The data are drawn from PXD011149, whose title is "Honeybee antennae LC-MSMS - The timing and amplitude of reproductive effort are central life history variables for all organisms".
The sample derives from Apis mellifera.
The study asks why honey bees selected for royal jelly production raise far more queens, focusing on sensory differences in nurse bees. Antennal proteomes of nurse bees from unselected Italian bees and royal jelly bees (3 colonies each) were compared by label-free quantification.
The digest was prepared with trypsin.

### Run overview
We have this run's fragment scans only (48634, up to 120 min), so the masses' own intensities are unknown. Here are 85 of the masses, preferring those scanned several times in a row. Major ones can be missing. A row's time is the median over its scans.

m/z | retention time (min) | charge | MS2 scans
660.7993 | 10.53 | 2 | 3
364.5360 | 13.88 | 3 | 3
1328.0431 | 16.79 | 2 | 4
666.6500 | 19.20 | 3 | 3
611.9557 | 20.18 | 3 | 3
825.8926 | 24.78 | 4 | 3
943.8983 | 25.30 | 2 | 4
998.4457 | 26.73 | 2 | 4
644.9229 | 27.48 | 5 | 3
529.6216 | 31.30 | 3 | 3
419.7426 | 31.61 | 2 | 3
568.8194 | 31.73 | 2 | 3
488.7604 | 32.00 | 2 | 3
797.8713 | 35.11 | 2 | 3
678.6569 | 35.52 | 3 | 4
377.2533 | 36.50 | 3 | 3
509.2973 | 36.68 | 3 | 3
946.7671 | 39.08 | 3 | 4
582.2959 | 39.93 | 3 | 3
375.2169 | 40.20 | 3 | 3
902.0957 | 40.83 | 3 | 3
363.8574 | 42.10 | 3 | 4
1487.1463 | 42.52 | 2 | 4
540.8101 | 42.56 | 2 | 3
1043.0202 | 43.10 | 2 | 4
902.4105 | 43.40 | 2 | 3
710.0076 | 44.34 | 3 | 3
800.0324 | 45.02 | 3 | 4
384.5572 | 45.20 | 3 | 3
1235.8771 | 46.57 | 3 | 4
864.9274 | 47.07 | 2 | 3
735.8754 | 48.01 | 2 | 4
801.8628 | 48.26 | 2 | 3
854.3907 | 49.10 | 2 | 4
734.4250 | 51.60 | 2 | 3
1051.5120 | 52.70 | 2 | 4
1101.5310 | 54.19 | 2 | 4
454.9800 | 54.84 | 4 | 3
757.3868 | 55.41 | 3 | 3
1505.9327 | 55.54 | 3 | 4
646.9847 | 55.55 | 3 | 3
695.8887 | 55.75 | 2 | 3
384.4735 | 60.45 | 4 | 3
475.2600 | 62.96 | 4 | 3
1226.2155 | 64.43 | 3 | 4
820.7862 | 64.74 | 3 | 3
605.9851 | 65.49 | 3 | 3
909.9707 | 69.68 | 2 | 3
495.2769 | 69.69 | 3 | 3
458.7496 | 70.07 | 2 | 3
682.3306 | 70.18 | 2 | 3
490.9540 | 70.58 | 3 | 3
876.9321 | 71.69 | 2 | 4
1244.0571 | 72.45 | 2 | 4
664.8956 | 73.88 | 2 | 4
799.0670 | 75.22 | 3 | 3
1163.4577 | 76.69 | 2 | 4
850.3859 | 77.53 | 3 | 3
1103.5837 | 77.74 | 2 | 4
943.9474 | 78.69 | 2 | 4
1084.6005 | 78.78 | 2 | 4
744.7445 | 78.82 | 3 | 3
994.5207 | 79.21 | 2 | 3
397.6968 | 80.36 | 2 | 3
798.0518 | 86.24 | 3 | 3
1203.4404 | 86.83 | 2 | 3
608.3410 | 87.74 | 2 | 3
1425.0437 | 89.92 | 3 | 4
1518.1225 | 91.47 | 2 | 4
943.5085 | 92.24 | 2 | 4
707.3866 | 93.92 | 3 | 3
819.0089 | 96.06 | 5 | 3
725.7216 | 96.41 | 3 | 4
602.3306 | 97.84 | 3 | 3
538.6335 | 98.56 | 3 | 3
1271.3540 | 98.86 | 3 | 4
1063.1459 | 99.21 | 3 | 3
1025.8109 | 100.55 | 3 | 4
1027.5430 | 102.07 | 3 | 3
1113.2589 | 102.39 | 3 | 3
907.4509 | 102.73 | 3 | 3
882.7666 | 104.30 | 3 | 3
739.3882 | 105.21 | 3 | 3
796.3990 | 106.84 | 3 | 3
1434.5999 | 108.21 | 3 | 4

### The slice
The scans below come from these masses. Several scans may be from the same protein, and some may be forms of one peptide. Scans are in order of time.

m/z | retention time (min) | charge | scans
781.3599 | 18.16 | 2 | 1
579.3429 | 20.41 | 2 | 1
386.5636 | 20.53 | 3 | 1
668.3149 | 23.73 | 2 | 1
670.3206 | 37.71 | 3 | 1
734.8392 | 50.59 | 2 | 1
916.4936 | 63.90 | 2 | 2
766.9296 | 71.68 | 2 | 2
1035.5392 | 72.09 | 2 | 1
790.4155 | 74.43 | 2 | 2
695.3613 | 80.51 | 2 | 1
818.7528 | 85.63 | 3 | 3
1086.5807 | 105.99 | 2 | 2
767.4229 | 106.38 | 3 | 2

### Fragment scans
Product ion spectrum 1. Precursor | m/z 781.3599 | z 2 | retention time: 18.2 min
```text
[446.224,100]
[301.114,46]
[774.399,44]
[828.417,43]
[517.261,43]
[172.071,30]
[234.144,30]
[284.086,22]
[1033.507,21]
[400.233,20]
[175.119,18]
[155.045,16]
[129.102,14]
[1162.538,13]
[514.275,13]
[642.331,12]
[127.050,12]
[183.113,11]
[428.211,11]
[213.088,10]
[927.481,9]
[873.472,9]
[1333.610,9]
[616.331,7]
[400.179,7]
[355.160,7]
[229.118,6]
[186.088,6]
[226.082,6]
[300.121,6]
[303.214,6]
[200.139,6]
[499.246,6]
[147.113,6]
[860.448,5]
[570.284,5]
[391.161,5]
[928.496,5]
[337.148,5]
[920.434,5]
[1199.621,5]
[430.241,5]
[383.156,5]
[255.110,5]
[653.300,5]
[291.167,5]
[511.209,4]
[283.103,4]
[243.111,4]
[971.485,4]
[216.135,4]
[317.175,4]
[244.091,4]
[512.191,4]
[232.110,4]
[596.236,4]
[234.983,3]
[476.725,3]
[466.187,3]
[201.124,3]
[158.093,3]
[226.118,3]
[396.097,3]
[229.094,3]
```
Peak labels:
m/z 129.102: y1-H2O+
m/z 147.113: y1+
m/z 155.045: b2-NH3+
m/z 172.071: b2+
m/z 183.113: internal TV-H2O
m/z 201.124: internal TV
m/z 213.088: internal PD
m/z 216.135: y2-H2O+
m/z 226.082: internal NE-H2O
m/z 229.118: internal EV
m/z 234.144: y2+
m/z 244.091: internal NE
m/z 283.103: b3-H2O+
m/z 284.086: b3-NH3+
m/z 300.121: internal PDS
m/z 301.114: b3+
m/z 383.156: b4-NH3+
m/z 400.179: b4+
m/z 428.211: y4-H2O+
m/z 446.224: y4+
m/z 499.246: y5-H2O+
m/z 511.209: b5-H2O+
m/z 517.261: y5+
m/z 616.331: y6+
m/z 774.399: y8+
m/z 873.472: y9+
m/z 1162.538: y11+
Hits:
  GNEVEC[+57.0215]VGTVAPDSK (prob. 0.99)
Protein: Vacuolar protein sorting-associated protein 13 isoform X1 (LOC726908, A0A7M7SQ32)

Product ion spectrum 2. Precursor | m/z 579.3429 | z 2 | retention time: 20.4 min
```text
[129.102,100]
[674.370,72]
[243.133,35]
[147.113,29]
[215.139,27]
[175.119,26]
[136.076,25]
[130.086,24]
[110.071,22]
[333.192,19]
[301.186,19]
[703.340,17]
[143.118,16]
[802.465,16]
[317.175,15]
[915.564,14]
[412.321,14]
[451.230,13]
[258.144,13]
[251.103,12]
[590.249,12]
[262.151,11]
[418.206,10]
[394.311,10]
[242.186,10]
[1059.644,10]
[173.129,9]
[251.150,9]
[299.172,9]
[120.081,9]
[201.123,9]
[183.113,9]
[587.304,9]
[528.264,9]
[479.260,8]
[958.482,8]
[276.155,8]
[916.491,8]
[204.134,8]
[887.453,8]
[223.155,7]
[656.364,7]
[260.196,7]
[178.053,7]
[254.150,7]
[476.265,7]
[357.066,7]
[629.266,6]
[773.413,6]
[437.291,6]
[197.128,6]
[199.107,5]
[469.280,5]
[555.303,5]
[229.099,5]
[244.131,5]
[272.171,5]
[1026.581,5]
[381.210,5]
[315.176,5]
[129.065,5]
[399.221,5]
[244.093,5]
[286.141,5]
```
Peak labels:
m/z 129.102: y1-H2O+
m/z 130.086: y1-NH3+
m/z 147.113: y1+
m/z 215.139: a2+
m/z 243.133: b2+
m/z 258.144: y2-H2O+
m/z 276.155: y2+
m/z 286.141: internal PTS
m/z 399.221: internal PTSI
m/z 476.265: y4+
m/z 528.264: internal PTSIE
m/z 656.364: y6-H2O+
m/z 674.370: y6+
m/z 802.465: y7+
m/z 1026.581: y9-H2O+
Hits:
  IELKPTSIEK (prob. 0.99)
Protein: mannose-1-phosphate guanylyltransferase (LOC409329, A0A7M7R5B7)

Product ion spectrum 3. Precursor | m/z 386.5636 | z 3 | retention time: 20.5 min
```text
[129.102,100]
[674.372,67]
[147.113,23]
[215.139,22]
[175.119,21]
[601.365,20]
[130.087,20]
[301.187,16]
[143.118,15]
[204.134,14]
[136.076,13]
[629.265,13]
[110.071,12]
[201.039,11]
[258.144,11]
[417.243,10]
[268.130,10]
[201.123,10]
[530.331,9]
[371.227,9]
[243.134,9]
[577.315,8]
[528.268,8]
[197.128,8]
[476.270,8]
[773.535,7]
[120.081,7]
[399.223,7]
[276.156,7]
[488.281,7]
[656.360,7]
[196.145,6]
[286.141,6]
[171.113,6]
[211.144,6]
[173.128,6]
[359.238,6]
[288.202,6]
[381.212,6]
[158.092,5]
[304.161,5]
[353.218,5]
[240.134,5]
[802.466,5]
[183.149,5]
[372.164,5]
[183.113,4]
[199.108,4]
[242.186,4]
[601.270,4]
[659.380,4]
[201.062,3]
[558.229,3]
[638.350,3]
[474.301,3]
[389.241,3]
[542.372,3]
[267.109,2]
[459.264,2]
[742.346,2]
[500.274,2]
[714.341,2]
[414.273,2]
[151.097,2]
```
The same neutral mass as scan 2, in a different charge state and at about the same time. The peaks in common include scan 2's b2+, y1+, y2+, y4+, y6+ and y7+.
Peak labels:
m/z 129.102: y1-H2O+
m/z 130.087: y1-NH3+
m/z 147.113: y1+
m/z 215.139: a2+
m/z 243.134: b2+
m/z 258.144: y2-H2O+
m/z 268.130: internal PTS-H2O
m/z 276.156: y2+
m/z 286.141: internal PTS
m/z 371.227: y3-H2O+
m/z 389.241: y3+
m/z 399.223: internal PTSI
m/z 476.270: y4+
m/z 528.268: internal PTSIE
m/z 577.315: y5+
m/z 656.360: y6-H2O+
m/z 674.372: y6+
m/z 802.466: y7+
Hits:
  IELKPTSIEK (prob. 0.99)
Protein: mannose-1-phosphate guanylyltransferase (LOC409329, A0A7M7R5B7)

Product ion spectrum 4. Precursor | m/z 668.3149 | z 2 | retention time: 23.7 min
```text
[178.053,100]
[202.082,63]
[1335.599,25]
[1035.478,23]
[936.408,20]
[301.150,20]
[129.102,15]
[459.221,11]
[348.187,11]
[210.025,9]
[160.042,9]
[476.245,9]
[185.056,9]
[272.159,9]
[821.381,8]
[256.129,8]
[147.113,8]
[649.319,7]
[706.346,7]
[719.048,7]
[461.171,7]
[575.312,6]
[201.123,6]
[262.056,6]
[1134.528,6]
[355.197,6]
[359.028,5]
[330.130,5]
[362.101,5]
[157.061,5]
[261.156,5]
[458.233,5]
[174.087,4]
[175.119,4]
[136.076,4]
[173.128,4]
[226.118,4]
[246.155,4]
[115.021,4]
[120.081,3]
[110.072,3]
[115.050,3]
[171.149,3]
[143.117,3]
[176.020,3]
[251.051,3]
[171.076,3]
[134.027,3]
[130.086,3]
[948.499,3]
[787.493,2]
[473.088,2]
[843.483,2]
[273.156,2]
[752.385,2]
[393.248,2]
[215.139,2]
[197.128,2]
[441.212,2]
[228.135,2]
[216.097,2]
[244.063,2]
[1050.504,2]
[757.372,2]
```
Peak labels:
m/z 129.102: y1-H2O+
m/z 130.086: y1-NH3+
m/z 147.113: y1+
m/z 174.087: a2+
m/z 185.056: b2-NH3+
m/z 202.082: b2+
m/z 216.097: internal QS
m/z 228.135: internal VQ
m/z 261.156: y2+
m/z 273.156: a3+
m/z 301.150: b3+
m/z 330.130: internal VDD
m/z 348.187: y3+
m/z 362.101: internal DDM
m/z 458.233: y4-H2O+
m/z 459.221: y4-NH3+
m/z 461.171: internal VDDM
m/z 476.245: y4+
m/z 575.312: y5+
m/z 821.381: y7+
m/z 936.408: y8+
m/z 1035.478: y9+
Hits:
  SNVVDDMVQSNK (prob. 0.99)
Protein: inositol-3-phosphate synthase (551143, A0A7M7R7B6)

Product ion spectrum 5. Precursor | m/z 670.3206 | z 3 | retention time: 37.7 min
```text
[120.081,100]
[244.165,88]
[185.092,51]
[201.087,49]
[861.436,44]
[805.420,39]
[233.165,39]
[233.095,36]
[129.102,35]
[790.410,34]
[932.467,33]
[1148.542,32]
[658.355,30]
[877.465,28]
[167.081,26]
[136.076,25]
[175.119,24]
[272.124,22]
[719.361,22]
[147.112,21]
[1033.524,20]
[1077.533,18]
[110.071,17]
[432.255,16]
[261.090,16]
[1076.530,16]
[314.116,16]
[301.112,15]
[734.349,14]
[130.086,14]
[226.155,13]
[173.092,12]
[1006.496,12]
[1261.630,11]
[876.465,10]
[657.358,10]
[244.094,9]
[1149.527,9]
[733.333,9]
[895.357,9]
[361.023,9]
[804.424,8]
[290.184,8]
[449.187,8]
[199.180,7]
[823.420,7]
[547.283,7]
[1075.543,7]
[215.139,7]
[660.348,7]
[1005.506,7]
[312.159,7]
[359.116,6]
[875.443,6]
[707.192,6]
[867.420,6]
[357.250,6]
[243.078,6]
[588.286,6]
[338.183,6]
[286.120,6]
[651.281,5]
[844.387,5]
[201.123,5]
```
Peak labels:
m/z 120.081: immonium F
m/z 175.119: y1+
m/z 233.165: a2+
m/z 359.116: internal EDN
m/z 432.255: y3+
m/z 547.283: y4+
m/z 719.361: y6+
m/z 790.410: y7+
m/z 844.387: b7-NH3+
m/z 861.436: y8+
m/z 932.467: y9+
m/z 1033.524: y10+
m/z 1148.542: y11+
m/z 1261.630: y12+
Hits:
  LFEDNELDTAAAATDKER (prob. 0.99)
Protein: Calcium-transporting ATPase (724440, A0A7M7LIA5)

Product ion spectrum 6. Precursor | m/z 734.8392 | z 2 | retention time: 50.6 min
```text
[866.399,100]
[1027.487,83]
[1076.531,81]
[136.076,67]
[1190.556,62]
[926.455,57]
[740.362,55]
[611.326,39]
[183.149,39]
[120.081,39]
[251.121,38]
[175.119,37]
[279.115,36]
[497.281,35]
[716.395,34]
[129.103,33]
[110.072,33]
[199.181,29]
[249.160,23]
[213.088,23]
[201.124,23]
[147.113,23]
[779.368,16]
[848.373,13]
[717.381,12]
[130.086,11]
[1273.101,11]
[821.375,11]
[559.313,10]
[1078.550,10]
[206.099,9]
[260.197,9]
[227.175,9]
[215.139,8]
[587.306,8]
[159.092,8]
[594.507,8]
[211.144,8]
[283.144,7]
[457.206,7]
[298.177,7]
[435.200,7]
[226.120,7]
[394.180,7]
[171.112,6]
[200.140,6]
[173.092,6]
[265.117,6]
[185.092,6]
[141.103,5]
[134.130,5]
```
Peak labels:
m/z 120.081: immonium F
m/z 136.076: immonium Y
m/z 159.092: immonium W
m/z 175.119: y1+
m/z 226.120: internal PAG
m/z 251.121: a2+
m/z 265.117: internal YT
m/z 279.115: b2+
m/z 497.281: y5+
m/z 611.326: y6+
m/z 740.362: y7+
m/z 926.455: y8+
m/z 1027.487: y9+
m/z 1190.556: y10+
Hits:
  MFYTWENPAGPR (prob. 0.99)
Protein: Vacuolar protein sorting-associated protein 13 isoform X1 (LOC726908, A0A7M7SQ32)

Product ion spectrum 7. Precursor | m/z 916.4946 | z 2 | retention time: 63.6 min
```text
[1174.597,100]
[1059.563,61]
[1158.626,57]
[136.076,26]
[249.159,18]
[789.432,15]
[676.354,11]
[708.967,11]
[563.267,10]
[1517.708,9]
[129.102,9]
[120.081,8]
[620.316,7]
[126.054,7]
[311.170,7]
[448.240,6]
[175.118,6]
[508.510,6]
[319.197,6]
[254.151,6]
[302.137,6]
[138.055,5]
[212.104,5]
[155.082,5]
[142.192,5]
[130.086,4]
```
Peak labels:
m/z 129.102: y1-H2O+
m/z 130.086: y1-NH3+
m/z 136.076: immonium Y
m/z 155.082: internal GP
m/z 212.104: internal GPG
m/z 249.159: a2+
m/z 254.151: internal PGV
m/z 311.170: internal GPGV
m/z 319.197: y3+
m/z 448.240: y4+
m/z 563.267: y5+
m/z 676.354: y6+
m/z 789.432: y7+
m/z 1059.563: y10+
m/z 1158.626: y11+
Hits:
  LYSGPGVVGNVLIDETAK (prob. 0.90)
Protein: mannose-1-phosphate guanylyltransferase (LOC409329, A0A7M7R5B7)

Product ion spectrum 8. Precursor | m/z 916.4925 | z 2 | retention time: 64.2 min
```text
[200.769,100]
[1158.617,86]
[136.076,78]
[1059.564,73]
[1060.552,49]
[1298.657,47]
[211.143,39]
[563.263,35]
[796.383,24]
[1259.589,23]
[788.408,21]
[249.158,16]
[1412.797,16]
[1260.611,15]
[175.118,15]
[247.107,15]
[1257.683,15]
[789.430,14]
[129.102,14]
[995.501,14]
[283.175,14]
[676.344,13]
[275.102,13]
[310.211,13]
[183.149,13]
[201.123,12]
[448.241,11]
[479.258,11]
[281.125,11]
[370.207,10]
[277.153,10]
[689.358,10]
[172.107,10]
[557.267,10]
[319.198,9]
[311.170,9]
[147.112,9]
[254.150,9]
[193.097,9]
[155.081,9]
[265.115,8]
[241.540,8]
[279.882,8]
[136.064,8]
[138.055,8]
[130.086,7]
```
The same precursor as scan 7. Recurring here: scan 7's y3+, y4+, y5+, y6+, y7+, y10+ and y11+.
Peak labels:
m/z 129.102: y1-H2O+
m/z 130.086: y1-NH3+
m/z 136.076: immonium Y
m/z 147.112: y1+
m/z 155.081: internal GP
m/z 201.123: y2-NH3+
m/z 249.158: a2+
m/z 254.150: internal PGV
m/z 277.153: b2+
m/z 311.170: internal GPGV
m/z 319.198: y3+
m/z 370.207: internal VVGN
m/z 448.241: y4+
m/z 557.267: b6-H2O+
m/z 563.263: y5+
m/z 676.344: y6+
m/z 789.430: y7+
m/z 1059.564: y10+
m/z 1158.617: y11+
m/z 1257.683: y12+
Hits:
  LYSGPGVVGNVLIDETAK (prob. 0.99)
Protein: mannose-1-phosphate guanylyltransferase (LOC409329, A0A7M7R5B7)

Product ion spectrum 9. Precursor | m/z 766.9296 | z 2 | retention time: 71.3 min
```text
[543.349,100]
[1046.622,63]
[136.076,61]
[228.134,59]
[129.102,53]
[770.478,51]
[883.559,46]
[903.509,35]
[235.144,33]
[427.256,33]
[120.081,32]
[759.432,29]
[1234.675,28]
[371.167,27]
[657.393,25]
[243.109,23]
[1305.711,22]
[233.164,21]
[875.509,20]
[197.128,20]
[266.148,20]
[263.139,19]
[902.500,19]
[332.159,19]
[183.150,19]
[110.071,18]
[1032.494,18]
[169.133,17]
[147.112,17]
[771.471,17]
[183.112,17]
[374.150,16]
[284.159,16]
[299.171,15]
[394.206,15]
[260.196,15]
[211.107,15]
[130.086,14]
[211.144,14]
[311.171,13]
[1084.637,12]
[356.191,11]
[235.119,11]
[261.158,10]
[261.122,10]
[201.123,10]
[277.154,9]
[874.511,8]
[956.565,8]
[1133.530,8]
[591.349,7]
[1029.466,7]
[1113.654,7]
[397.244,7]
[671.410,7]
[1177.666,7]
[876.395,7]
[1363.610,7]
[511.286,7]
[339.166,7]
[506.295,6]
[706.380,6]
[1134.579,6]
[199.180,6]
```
Peak labels:
m/z 129.102: y1-H2O+
m/z 130.086: y1-NH3+
m/z 136.076: immonium Y
m/z 147.112: y1+
m/z 211.107: b2-NH3+
m/z 228.134: b2+
m/z 243.109: internal NAG
m/z 260.196: y2+
m/z 266.148: internal PSV-H2O
m/z 277.154: internal YI
m/z 284.159: internal PSV
m/z 299.171: b3+
m/z 339.166: b4-NH3+
m/z 356.191: b4+
m/z 374.150: internal NAGM
m/z 397.244: internal PSVL
m/z 543.349: y5+
m/z 657.393: y6+
m/z 770.478: y7+
m/z 883.559: y8+
m/z 1046.622: y9+
m/z 1177.666: y10+
m/z 1234.675: y11+
m/z 1305.711: y12+
Hits:
  INAGMYILNPSVLK (prob. 0.99)
Protein: mannose-1-phosphate guanylyltransferase (LOC409329, A0A7M7R5B7)

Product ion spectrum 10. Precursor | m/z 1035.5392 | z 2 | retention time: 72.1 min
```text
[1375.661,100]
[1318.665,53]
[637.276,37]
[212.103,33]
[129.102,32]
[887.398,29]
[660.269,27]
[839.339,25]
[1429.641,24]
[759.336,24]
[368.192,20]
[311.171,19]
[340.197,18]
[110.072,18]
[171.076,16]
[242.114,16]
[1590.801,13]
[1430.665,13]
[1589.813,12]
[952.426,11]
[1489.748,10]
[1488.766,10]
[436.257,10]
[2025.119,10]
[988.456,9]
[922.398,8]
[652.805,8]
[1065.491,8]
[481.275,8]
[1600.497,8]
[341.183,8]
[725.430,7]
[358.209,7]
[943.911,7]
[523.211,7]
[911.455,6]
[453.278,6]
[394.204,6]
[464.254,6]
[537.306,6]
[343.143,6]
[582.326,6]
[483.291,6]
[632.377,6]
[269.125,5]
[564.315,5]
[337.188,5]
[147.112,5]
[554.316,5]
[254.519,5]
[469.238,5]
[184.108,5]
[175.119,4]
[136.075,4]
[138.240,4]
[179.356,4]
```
Peak labels:
m/z 129.102: y1-H2O+
m/z 147.112: y1+
m/z 212.103: internal GPG
m/z 269.125: internal GPN
m/z 311.171: internal PNV
m/z 368.192: internal GPNV
m/z 464.254: b5-NH3+
m/z 481.275: b5+
m/z 564.315: b6-H2O+
m/z 582.326: b6+
m/z 637.276: y5+
m/z 839.339: y7+
m/z 952.426: y8+
m/z 1065.491: y9+
m/z 1318.665: y12+
m/z 1375.661: y13+
m/z 1488.766: y14+
m/z 1589.813: y15+
Hits:
  IGPNVTIGPGVILSDGC[+57.0215]C[+57.0215]IK (prob. 0.90)
Protein: mannose-1-phosphate guanylyltransferase (LOC409329, A0A7M7R5B7)

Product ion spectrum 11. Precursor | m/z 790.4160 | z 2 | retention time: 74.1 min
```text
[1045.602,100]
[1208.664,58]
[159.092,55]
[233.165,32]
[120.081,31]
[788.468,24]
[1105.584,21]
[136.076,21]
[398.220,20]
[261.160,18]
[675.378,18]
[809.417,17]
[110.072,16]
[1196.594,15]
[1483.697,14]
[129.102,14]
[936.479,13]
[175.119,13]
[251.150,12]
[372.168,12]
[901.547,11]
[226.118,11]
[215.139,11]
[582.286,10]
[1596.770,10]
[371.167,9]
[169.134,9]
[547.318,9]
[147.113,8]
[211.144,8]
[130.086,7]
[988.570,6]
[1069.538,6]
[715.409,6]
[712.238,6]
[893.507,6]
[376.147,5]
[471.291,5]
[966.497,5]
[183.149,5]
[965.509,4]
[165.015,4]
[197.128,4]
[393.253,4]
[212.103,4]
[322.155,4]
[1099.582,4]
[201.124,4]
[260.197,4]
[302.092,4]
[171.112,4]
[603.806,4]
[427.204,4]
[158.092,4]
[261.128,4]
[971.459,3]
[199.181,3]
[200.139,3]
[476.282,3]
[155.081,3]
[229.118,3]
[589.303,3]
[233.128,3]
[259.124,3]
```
Peak labels:
m/z 136.076: immonium Y
m/z 158.092: a2+
m/z 159.092: immonium W
m/z 175.119: y1+
m/z 197.128: internal TI-H2O
m/z 201.124: internal SL
m/z 215.139: internal TI
m/z 372.168: b3+
m/z 476.282: y4+
m/z 547.318: y5+
m/z 675.378: y6+
m/z 788.468: y7+
m/z 901.547: y8+
m/z 988.570: y9+
m/z 1045.602: y10+
m/z 1208.664: y11+
Hits:
  ANWYGSLIQASTIR (prob. 0.99)
Protein: inositol-3-phosphate synthase (551143, A0A7M7R7B6)

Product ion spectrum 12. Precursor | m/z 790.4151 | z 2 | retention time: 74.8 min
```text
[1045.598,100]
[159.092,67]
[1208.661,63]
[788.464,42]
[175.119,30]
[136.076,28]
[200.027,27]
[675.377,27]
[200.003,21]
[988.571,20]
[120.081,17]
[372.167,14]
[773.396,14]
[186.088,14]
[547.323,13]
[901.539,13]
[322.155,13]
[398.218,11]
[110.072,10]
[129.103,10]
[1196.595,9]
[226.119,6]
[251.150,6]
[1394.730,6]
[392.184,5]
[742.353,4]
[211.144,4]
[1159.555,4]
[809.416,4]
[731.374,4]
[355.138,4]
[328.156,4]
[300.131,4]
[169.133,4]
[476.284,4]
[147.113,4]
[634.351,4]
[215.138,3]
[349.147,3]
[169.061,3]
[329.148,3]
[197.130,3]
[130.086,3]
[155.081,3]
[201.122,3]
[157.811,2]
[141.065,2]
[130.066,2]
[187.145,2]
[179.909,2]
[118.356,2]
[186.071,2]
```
Same precursor as scan 11. Recurring here: scan 11's y4+, y5+, y6+, y7+, y8+, y9+, y10+ and y11+.
Peak labels:
m/z 136.076: immonium Y
m/z 159.092: immonium W
m/z 169.061: b2-NH3+
m/z 175.119: y1+
m/z 186.088: b2+
m/z 187.145: internal TI-CO
m/z 197.130: internal TI-H2O
m/z 201.122: internal SL
m/z 215.138: internal TI
m/z 355.138: b3-NH3+
m/z 372.167: b3+
m/z 476.284: y4+
m/z 547.323: y5+
m/z 675.377: y6+
m/z 788.464: y7+
m/z 901.539: y8+
m/z 988.571: y9+
m/z 1045.598: y10+
m/z 1208.661: y11+
m/z 1394.730: y12+
Hits:
  ANWYGSLIQASTIR (prob. 0.99)
Protein: inositol-3-phosphate synthase (551143, A0A7M7R7B6)

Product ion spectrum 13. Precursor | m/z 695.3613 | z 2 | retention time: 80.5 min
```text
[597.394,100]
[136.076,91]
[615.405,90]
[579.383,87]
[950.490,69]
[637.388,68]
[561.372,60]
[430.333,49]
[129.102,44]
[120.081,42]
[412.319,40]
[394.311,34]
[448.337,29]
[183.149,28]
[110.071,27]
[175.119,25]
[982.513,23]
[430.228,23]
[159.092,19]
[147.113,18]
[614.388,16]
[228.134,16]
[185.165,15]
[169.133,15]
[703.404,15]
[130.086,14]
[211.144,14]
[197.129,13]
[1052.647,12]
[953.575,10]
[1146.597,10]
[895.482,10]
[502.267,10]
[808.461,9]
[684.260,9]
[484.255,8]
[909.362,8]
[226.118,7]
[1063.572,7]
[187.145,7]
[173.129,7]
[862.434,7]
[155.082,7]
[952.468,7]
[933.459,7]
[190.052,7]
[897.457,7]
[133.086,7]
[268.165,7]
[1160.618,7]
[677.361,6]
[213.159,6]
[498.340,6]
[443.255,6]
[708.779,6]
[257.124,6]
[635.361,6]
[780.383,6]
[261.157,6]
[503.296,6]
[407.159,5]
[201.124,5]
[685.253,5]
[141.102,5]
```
Peak labels:
m/z 120.081: immonium F
m/z 129.102: y1-H2O+
m/z 130.086: y1-NH3+
m/z 147.113: y1+
m/z 228.134: b2+
m/z 261.157: y2+
m/z 950.490: y8+
m/z 982.513: b9+
Hits:
  NLPDGREVTFNK (prob. 0.55)
Protein: Uncharacterized protein LOC100577367 isoform X1 (LOC100577367, A0A7M7M164), if the peptide is right

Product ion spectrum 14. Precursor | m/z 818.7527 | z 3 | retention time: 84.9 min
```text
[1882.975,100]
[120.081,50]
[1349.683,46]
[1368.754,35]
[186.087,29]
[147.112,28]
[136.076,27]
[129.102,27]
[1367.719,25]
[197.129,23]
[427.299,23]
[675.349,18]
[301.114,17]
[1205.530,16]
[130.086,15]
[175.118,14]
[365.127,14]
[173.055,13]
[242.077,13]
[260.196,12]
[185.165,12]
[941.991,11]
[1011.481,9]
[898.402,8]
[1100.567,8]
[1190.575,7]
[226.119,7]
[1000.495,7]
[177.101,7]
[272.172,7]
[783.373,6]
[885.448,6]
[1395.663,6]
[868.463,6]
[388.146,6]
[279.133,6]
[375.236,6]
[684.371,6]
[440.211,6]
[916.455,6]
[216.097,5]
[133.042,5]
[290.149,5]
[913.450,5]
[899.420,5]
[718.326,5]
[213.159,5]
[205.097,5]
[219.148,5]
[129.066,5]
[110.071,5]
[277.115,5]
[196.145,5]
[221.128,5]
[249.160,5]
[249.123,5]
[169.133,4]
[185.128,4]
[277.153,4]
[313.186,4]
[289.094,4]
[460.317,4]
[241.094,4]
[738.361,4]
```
Peak labels:
m/z 110.071: immonium H
m/z 120.081: immonium F
m/z 136.076: immonium Y
m/z 175.118: y1+
m/z 186.087: b2+
m/z 301.114: b3+
m/z 375.236: y3+
m/z 684.371: y13++
m/z 899.420: y8-NH3+
m/z 916.455: y8+
m/z 941.991: y18++
m/z 1100.567: y10+
m/z 1367.719: y13+
m/z 1882.975: y18+
Hits:
  NADIASPPGYTPAVALFHAADSIR (prob. 0.90)
Protein: ER membrane protein complex subunit 4 (412349, A0A7M7R7J8)

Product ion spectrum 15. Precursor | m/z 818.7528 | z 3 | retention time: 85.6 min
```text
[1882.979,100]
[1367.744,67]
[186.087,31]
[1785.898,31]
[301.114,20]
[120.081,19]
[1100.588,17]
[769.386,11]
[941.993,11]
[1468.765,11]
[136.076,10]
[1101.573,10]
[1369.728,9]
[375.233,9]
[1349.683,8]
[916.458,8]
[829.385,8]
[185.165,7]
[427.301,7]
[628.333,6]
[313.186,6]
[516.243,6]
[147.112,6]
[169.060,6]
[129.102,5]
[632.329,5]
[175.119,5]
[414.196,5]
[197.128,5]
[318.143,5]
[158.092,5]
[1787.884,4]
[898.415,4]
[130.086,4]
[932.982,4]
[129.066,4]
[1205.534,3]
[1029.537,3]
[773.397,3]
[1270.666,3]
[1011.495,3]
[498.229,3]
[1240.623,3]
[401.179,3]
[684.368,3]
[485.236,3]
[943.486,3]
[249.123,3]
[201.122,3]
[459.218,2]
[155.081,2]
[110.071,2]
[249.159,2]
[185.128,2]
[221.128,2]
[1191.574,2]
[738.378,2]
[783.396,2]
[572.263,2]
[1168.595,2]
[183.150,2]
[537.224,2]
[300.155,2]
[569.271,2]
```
The same precursor as scan 14. Recurring here: that scan's y1+, y3+, y8+, y10+, y13+, y13++, y18+ and y18++.
Peak labels:
m/z 110.071: immonium H
m/z 120.081: immonium F
m/z 136.076: immonium Y
m/z 155.081: internal PG
m/z 158.092: a2+
m/z 169.060: b2-NH3+
m/z 175.119: y1+
m/z 185.128: internal IA
m/z 186.087: b2+
m/z 201.122: internal SI
m/z 300.155: internal ADI
m/z 301.114: b3+
m/z 318.143: internal PGY
m/z 375.233: y3+
m/z 414.196: b4+
m/z 485.236: b5+
m/z 516.243: internal PPGYT
m/z 572.263: b6+
m/z 632.329: y6+
m/z 684.368: y13++
m/z 769.386: y7+
m/z 916.458: y8+
m/z 932.982: y18-H2O++
m/z 941.993: y18++
m/z 1029.537: y9+
m/z 1100.588: y10+
m/z 1270.666: y12+
m/z 1367.744: y13+
m/z 1468.765: y14+
m/z 1785.898: y17+
m/z 1882.979: y18+
Hits:
  NADIASPPGYTPAVALFHAADSIR (prob. 0.99)
Protein: ER membrane protein complex subunit 4 (412349, A0A7M7R7J8)

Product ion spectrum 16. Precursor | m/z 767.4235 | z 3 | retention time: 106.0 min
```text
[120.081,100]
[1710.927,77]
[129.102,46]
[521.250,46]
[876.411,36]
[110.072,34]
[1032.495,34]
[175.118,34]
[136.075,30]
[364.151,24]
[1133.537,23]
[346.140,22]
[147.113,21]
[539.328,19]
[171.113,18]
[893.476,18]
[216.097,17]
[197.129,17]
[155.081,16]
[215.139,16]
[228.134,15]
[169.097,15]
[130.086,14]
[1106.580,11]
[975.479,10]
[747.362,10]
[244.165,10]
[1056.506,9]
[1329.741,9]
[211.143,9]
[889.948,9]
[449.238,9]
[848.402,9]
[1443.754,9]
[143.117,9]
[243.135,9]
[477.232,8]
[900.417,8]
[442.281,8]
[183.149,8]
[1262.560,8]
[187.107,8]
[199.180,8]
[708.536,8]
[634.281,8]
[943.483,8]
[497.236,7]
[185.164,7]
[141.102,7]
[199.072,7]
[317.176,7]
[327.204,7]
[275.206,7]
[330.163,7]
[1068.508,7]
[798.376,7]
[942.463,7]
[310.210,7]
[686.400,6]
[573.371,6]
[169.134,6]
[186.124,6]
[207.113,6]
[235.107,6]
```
Peak labels:
m/z 120.081: immonium F
m/z 129.102: y1-H2O+
m/z 130.086: y1-NH3+
m/z 147.113: y1+
m/z 207.113: a2+
m/z 235.107: b2+
m/z 275.206: y2+
m/z 330.163: internal SEI
m/z 346.140: b3-H2O+
m/z 364.151: b3+
m/z 449.238: a4+
m/z 477.232: b4+
m/z 497.236: internal PGIND
m/z 573.371: y5+
m/z 1329.741: y12+
m/z 1443.754: y13+
m/z 1710.927: y16+
Hits:
  FSEIIPGINDTAENLLNAIKK (prob. 0.90)
Protein: inositol-3-phosphate synthase (551143, A0A7M7R7B6)

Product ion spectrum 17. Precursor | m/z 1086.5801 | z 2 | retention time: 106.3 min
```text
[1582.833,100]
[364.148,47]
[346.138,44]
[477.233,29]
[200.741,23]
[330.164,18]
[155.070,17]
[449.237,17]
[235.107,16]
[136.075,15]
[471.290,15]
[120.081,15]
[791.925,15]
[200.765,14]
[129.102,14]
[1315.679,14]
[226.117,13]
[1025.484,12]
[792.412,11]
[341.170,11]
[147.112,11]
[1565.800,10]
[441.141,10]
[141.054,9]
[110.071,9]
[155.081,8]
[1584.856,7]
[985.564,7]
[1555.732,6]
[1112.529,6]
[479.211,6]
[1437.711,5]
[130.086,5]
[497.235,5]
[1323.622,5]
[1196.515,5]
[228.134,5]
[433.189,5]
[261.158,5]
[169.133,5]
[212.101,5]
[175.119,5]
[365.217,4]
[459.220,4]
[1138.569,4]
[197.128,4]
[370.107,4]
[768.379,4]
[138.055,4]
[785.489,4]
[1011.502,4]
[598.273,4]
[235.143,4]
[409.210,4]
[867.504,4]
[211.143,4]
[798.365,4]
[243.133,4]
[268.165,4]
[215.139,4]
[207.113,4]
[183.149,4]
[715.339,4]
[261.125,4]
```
Compared with scan 16, this peptide measures about 128.10 Da lighter. Shared peaks include that scan's b2+, b3+, b4+ and y1+. Shifted by that mass: scan 16's y13+ to 1315.679 (y12+ here), y16+ to 1582.833 (y15+ here).
Peak labels:
m/z 120.081: immonium F
m/z 129.102: y1-H2O+
m/z 130.086: y1-NH3+
m/z 147.112: y1+
m/z 155.081: internal PG
m/z 183.149: internal IP-CO
m/z 207.113: a2+
m/z 211.143: internal IP
m/z 215.139: internal EI-CO
m/z 228.134: internal IN
m/z 235.107: b2+
m/z 243.133: internal EI
m/z 268.165: internal IPG
m/z 330.164: internal SEI
m/z 346.138: b3-H2O+
m/z 364.148: b3+
m/z 449.237: a4+
m/z 459.220: b4-H2O+
m/z 477.233: b4+
m/z 497.235: internal PGIND
m/z 785.489: y7+
m/z 791.925: y15++
m/z 985.564: y9+
m/z 1315.679: y12+
m/z 1565.800: y15-NH3+
m/z 1582.833: y15+
Hits:
  FSEIIPGINDTAENLLNAIK (prob. 0.90)
Protein: inositol-3-phosphate synthase (551143, A0A7M7R7B6)

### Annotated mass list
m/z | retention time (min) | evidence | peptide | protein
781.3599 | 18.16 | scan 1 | GNEVEC[+57.0215]VGTVAPDSK | Vacuolar protein sorting-associated protein 13 isoform X1 (A0A7M7SQ32)
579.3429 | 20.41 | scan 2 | IELKPTSIEK | mannose-1-phosphate guanylyltransferase (A0A7M7R5B7)
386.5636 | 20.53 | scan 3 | IELKPTSIEK | mannose-1-phosphate guanylyltransferase (A0A7M7R5B7)
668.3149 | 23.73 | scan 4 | SNVVDDMVQSNK | inositol-3-phosphate synthase (A0A7M7R7B6)
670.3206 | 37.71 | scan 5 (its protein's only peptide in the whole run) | LFEDNELDTAAAATDKER | Calcium-transporting ATPase (A0A7M7LIA5) (rests on one peptide)
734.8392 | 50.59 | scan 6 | MFYTWENPAGPR | Vacuolar protein sorting-associated protein 13 isoform X1 (A0A7M7SQ32)
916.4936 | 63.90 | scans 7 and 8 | LYSGPGVVGNVLIDETAK | mannose-1-phosphate guanylyltransferase (A0A7M7R5B7)
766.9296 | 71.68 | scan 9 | INAGMYILNPSVLK | mannose-1-phosphate guanylyltransferase (A0A7M7R5B7)
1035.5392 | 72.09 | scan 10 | IGPNVTIGPGVILSDGC[+57.0215]C[+57.0215]IK | mannose-1-phosphate guanylyltransferase (A0A7M7R5B7)
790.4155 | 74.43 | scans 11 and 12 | ANWYGSLIQASTIR | inositol-3-phosphate synthase (A0A7M7R7B6)
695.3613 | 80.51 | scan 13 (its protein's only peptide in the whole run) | NLPDGREVTFNK (uncertain) | Uncharacterized protein LOC100577367 isoform X1 (A0A7M7M164), if the peptide is right (rests on one peptide)
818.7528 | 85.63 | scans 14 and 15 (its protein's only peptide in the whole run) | NADIASPPGYTPAVALFHAADSIR | ER membrane protein complex subunit 4 (A0A7M7R7J8) (rests on one peptide)
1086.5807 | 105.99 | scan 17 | FSEIIPGINDTAENLLNAIK | inositol-3-phosphate synthase (A0A7M7R7B6)
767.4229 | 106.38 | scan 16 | FSEIIPGINDTAENLLNAIKK | inositol-3-phosphate synthase (A0A7M7R7B6)

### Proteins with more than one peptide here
- Scans 1 and 6: 2 peptides of Vacuolar protein sorting-associated protein 13 isoform X1 (LOC726908, A0A7M7SQ32). These scans cover residues 2058-2072 and 2596-2607 of its 3325 residues.
- Scans 2, 3, 7, 8, 9 and 10: 4 peptides of mannose-1-phosphate guanylyltransferase (LOC409329, A0A7M7R5B7). These scans cover residues 180-193, 195-204, 253-270 and 277-296 of its 369 residues.
- Scans 4, 11, 12, 16 and 17: 4 peptides of inositol-3-phosphate synthase (551143, A0A7M7R7B6). These scans cover residues 94-107, 231-251 and 355-366 of its 513 residues.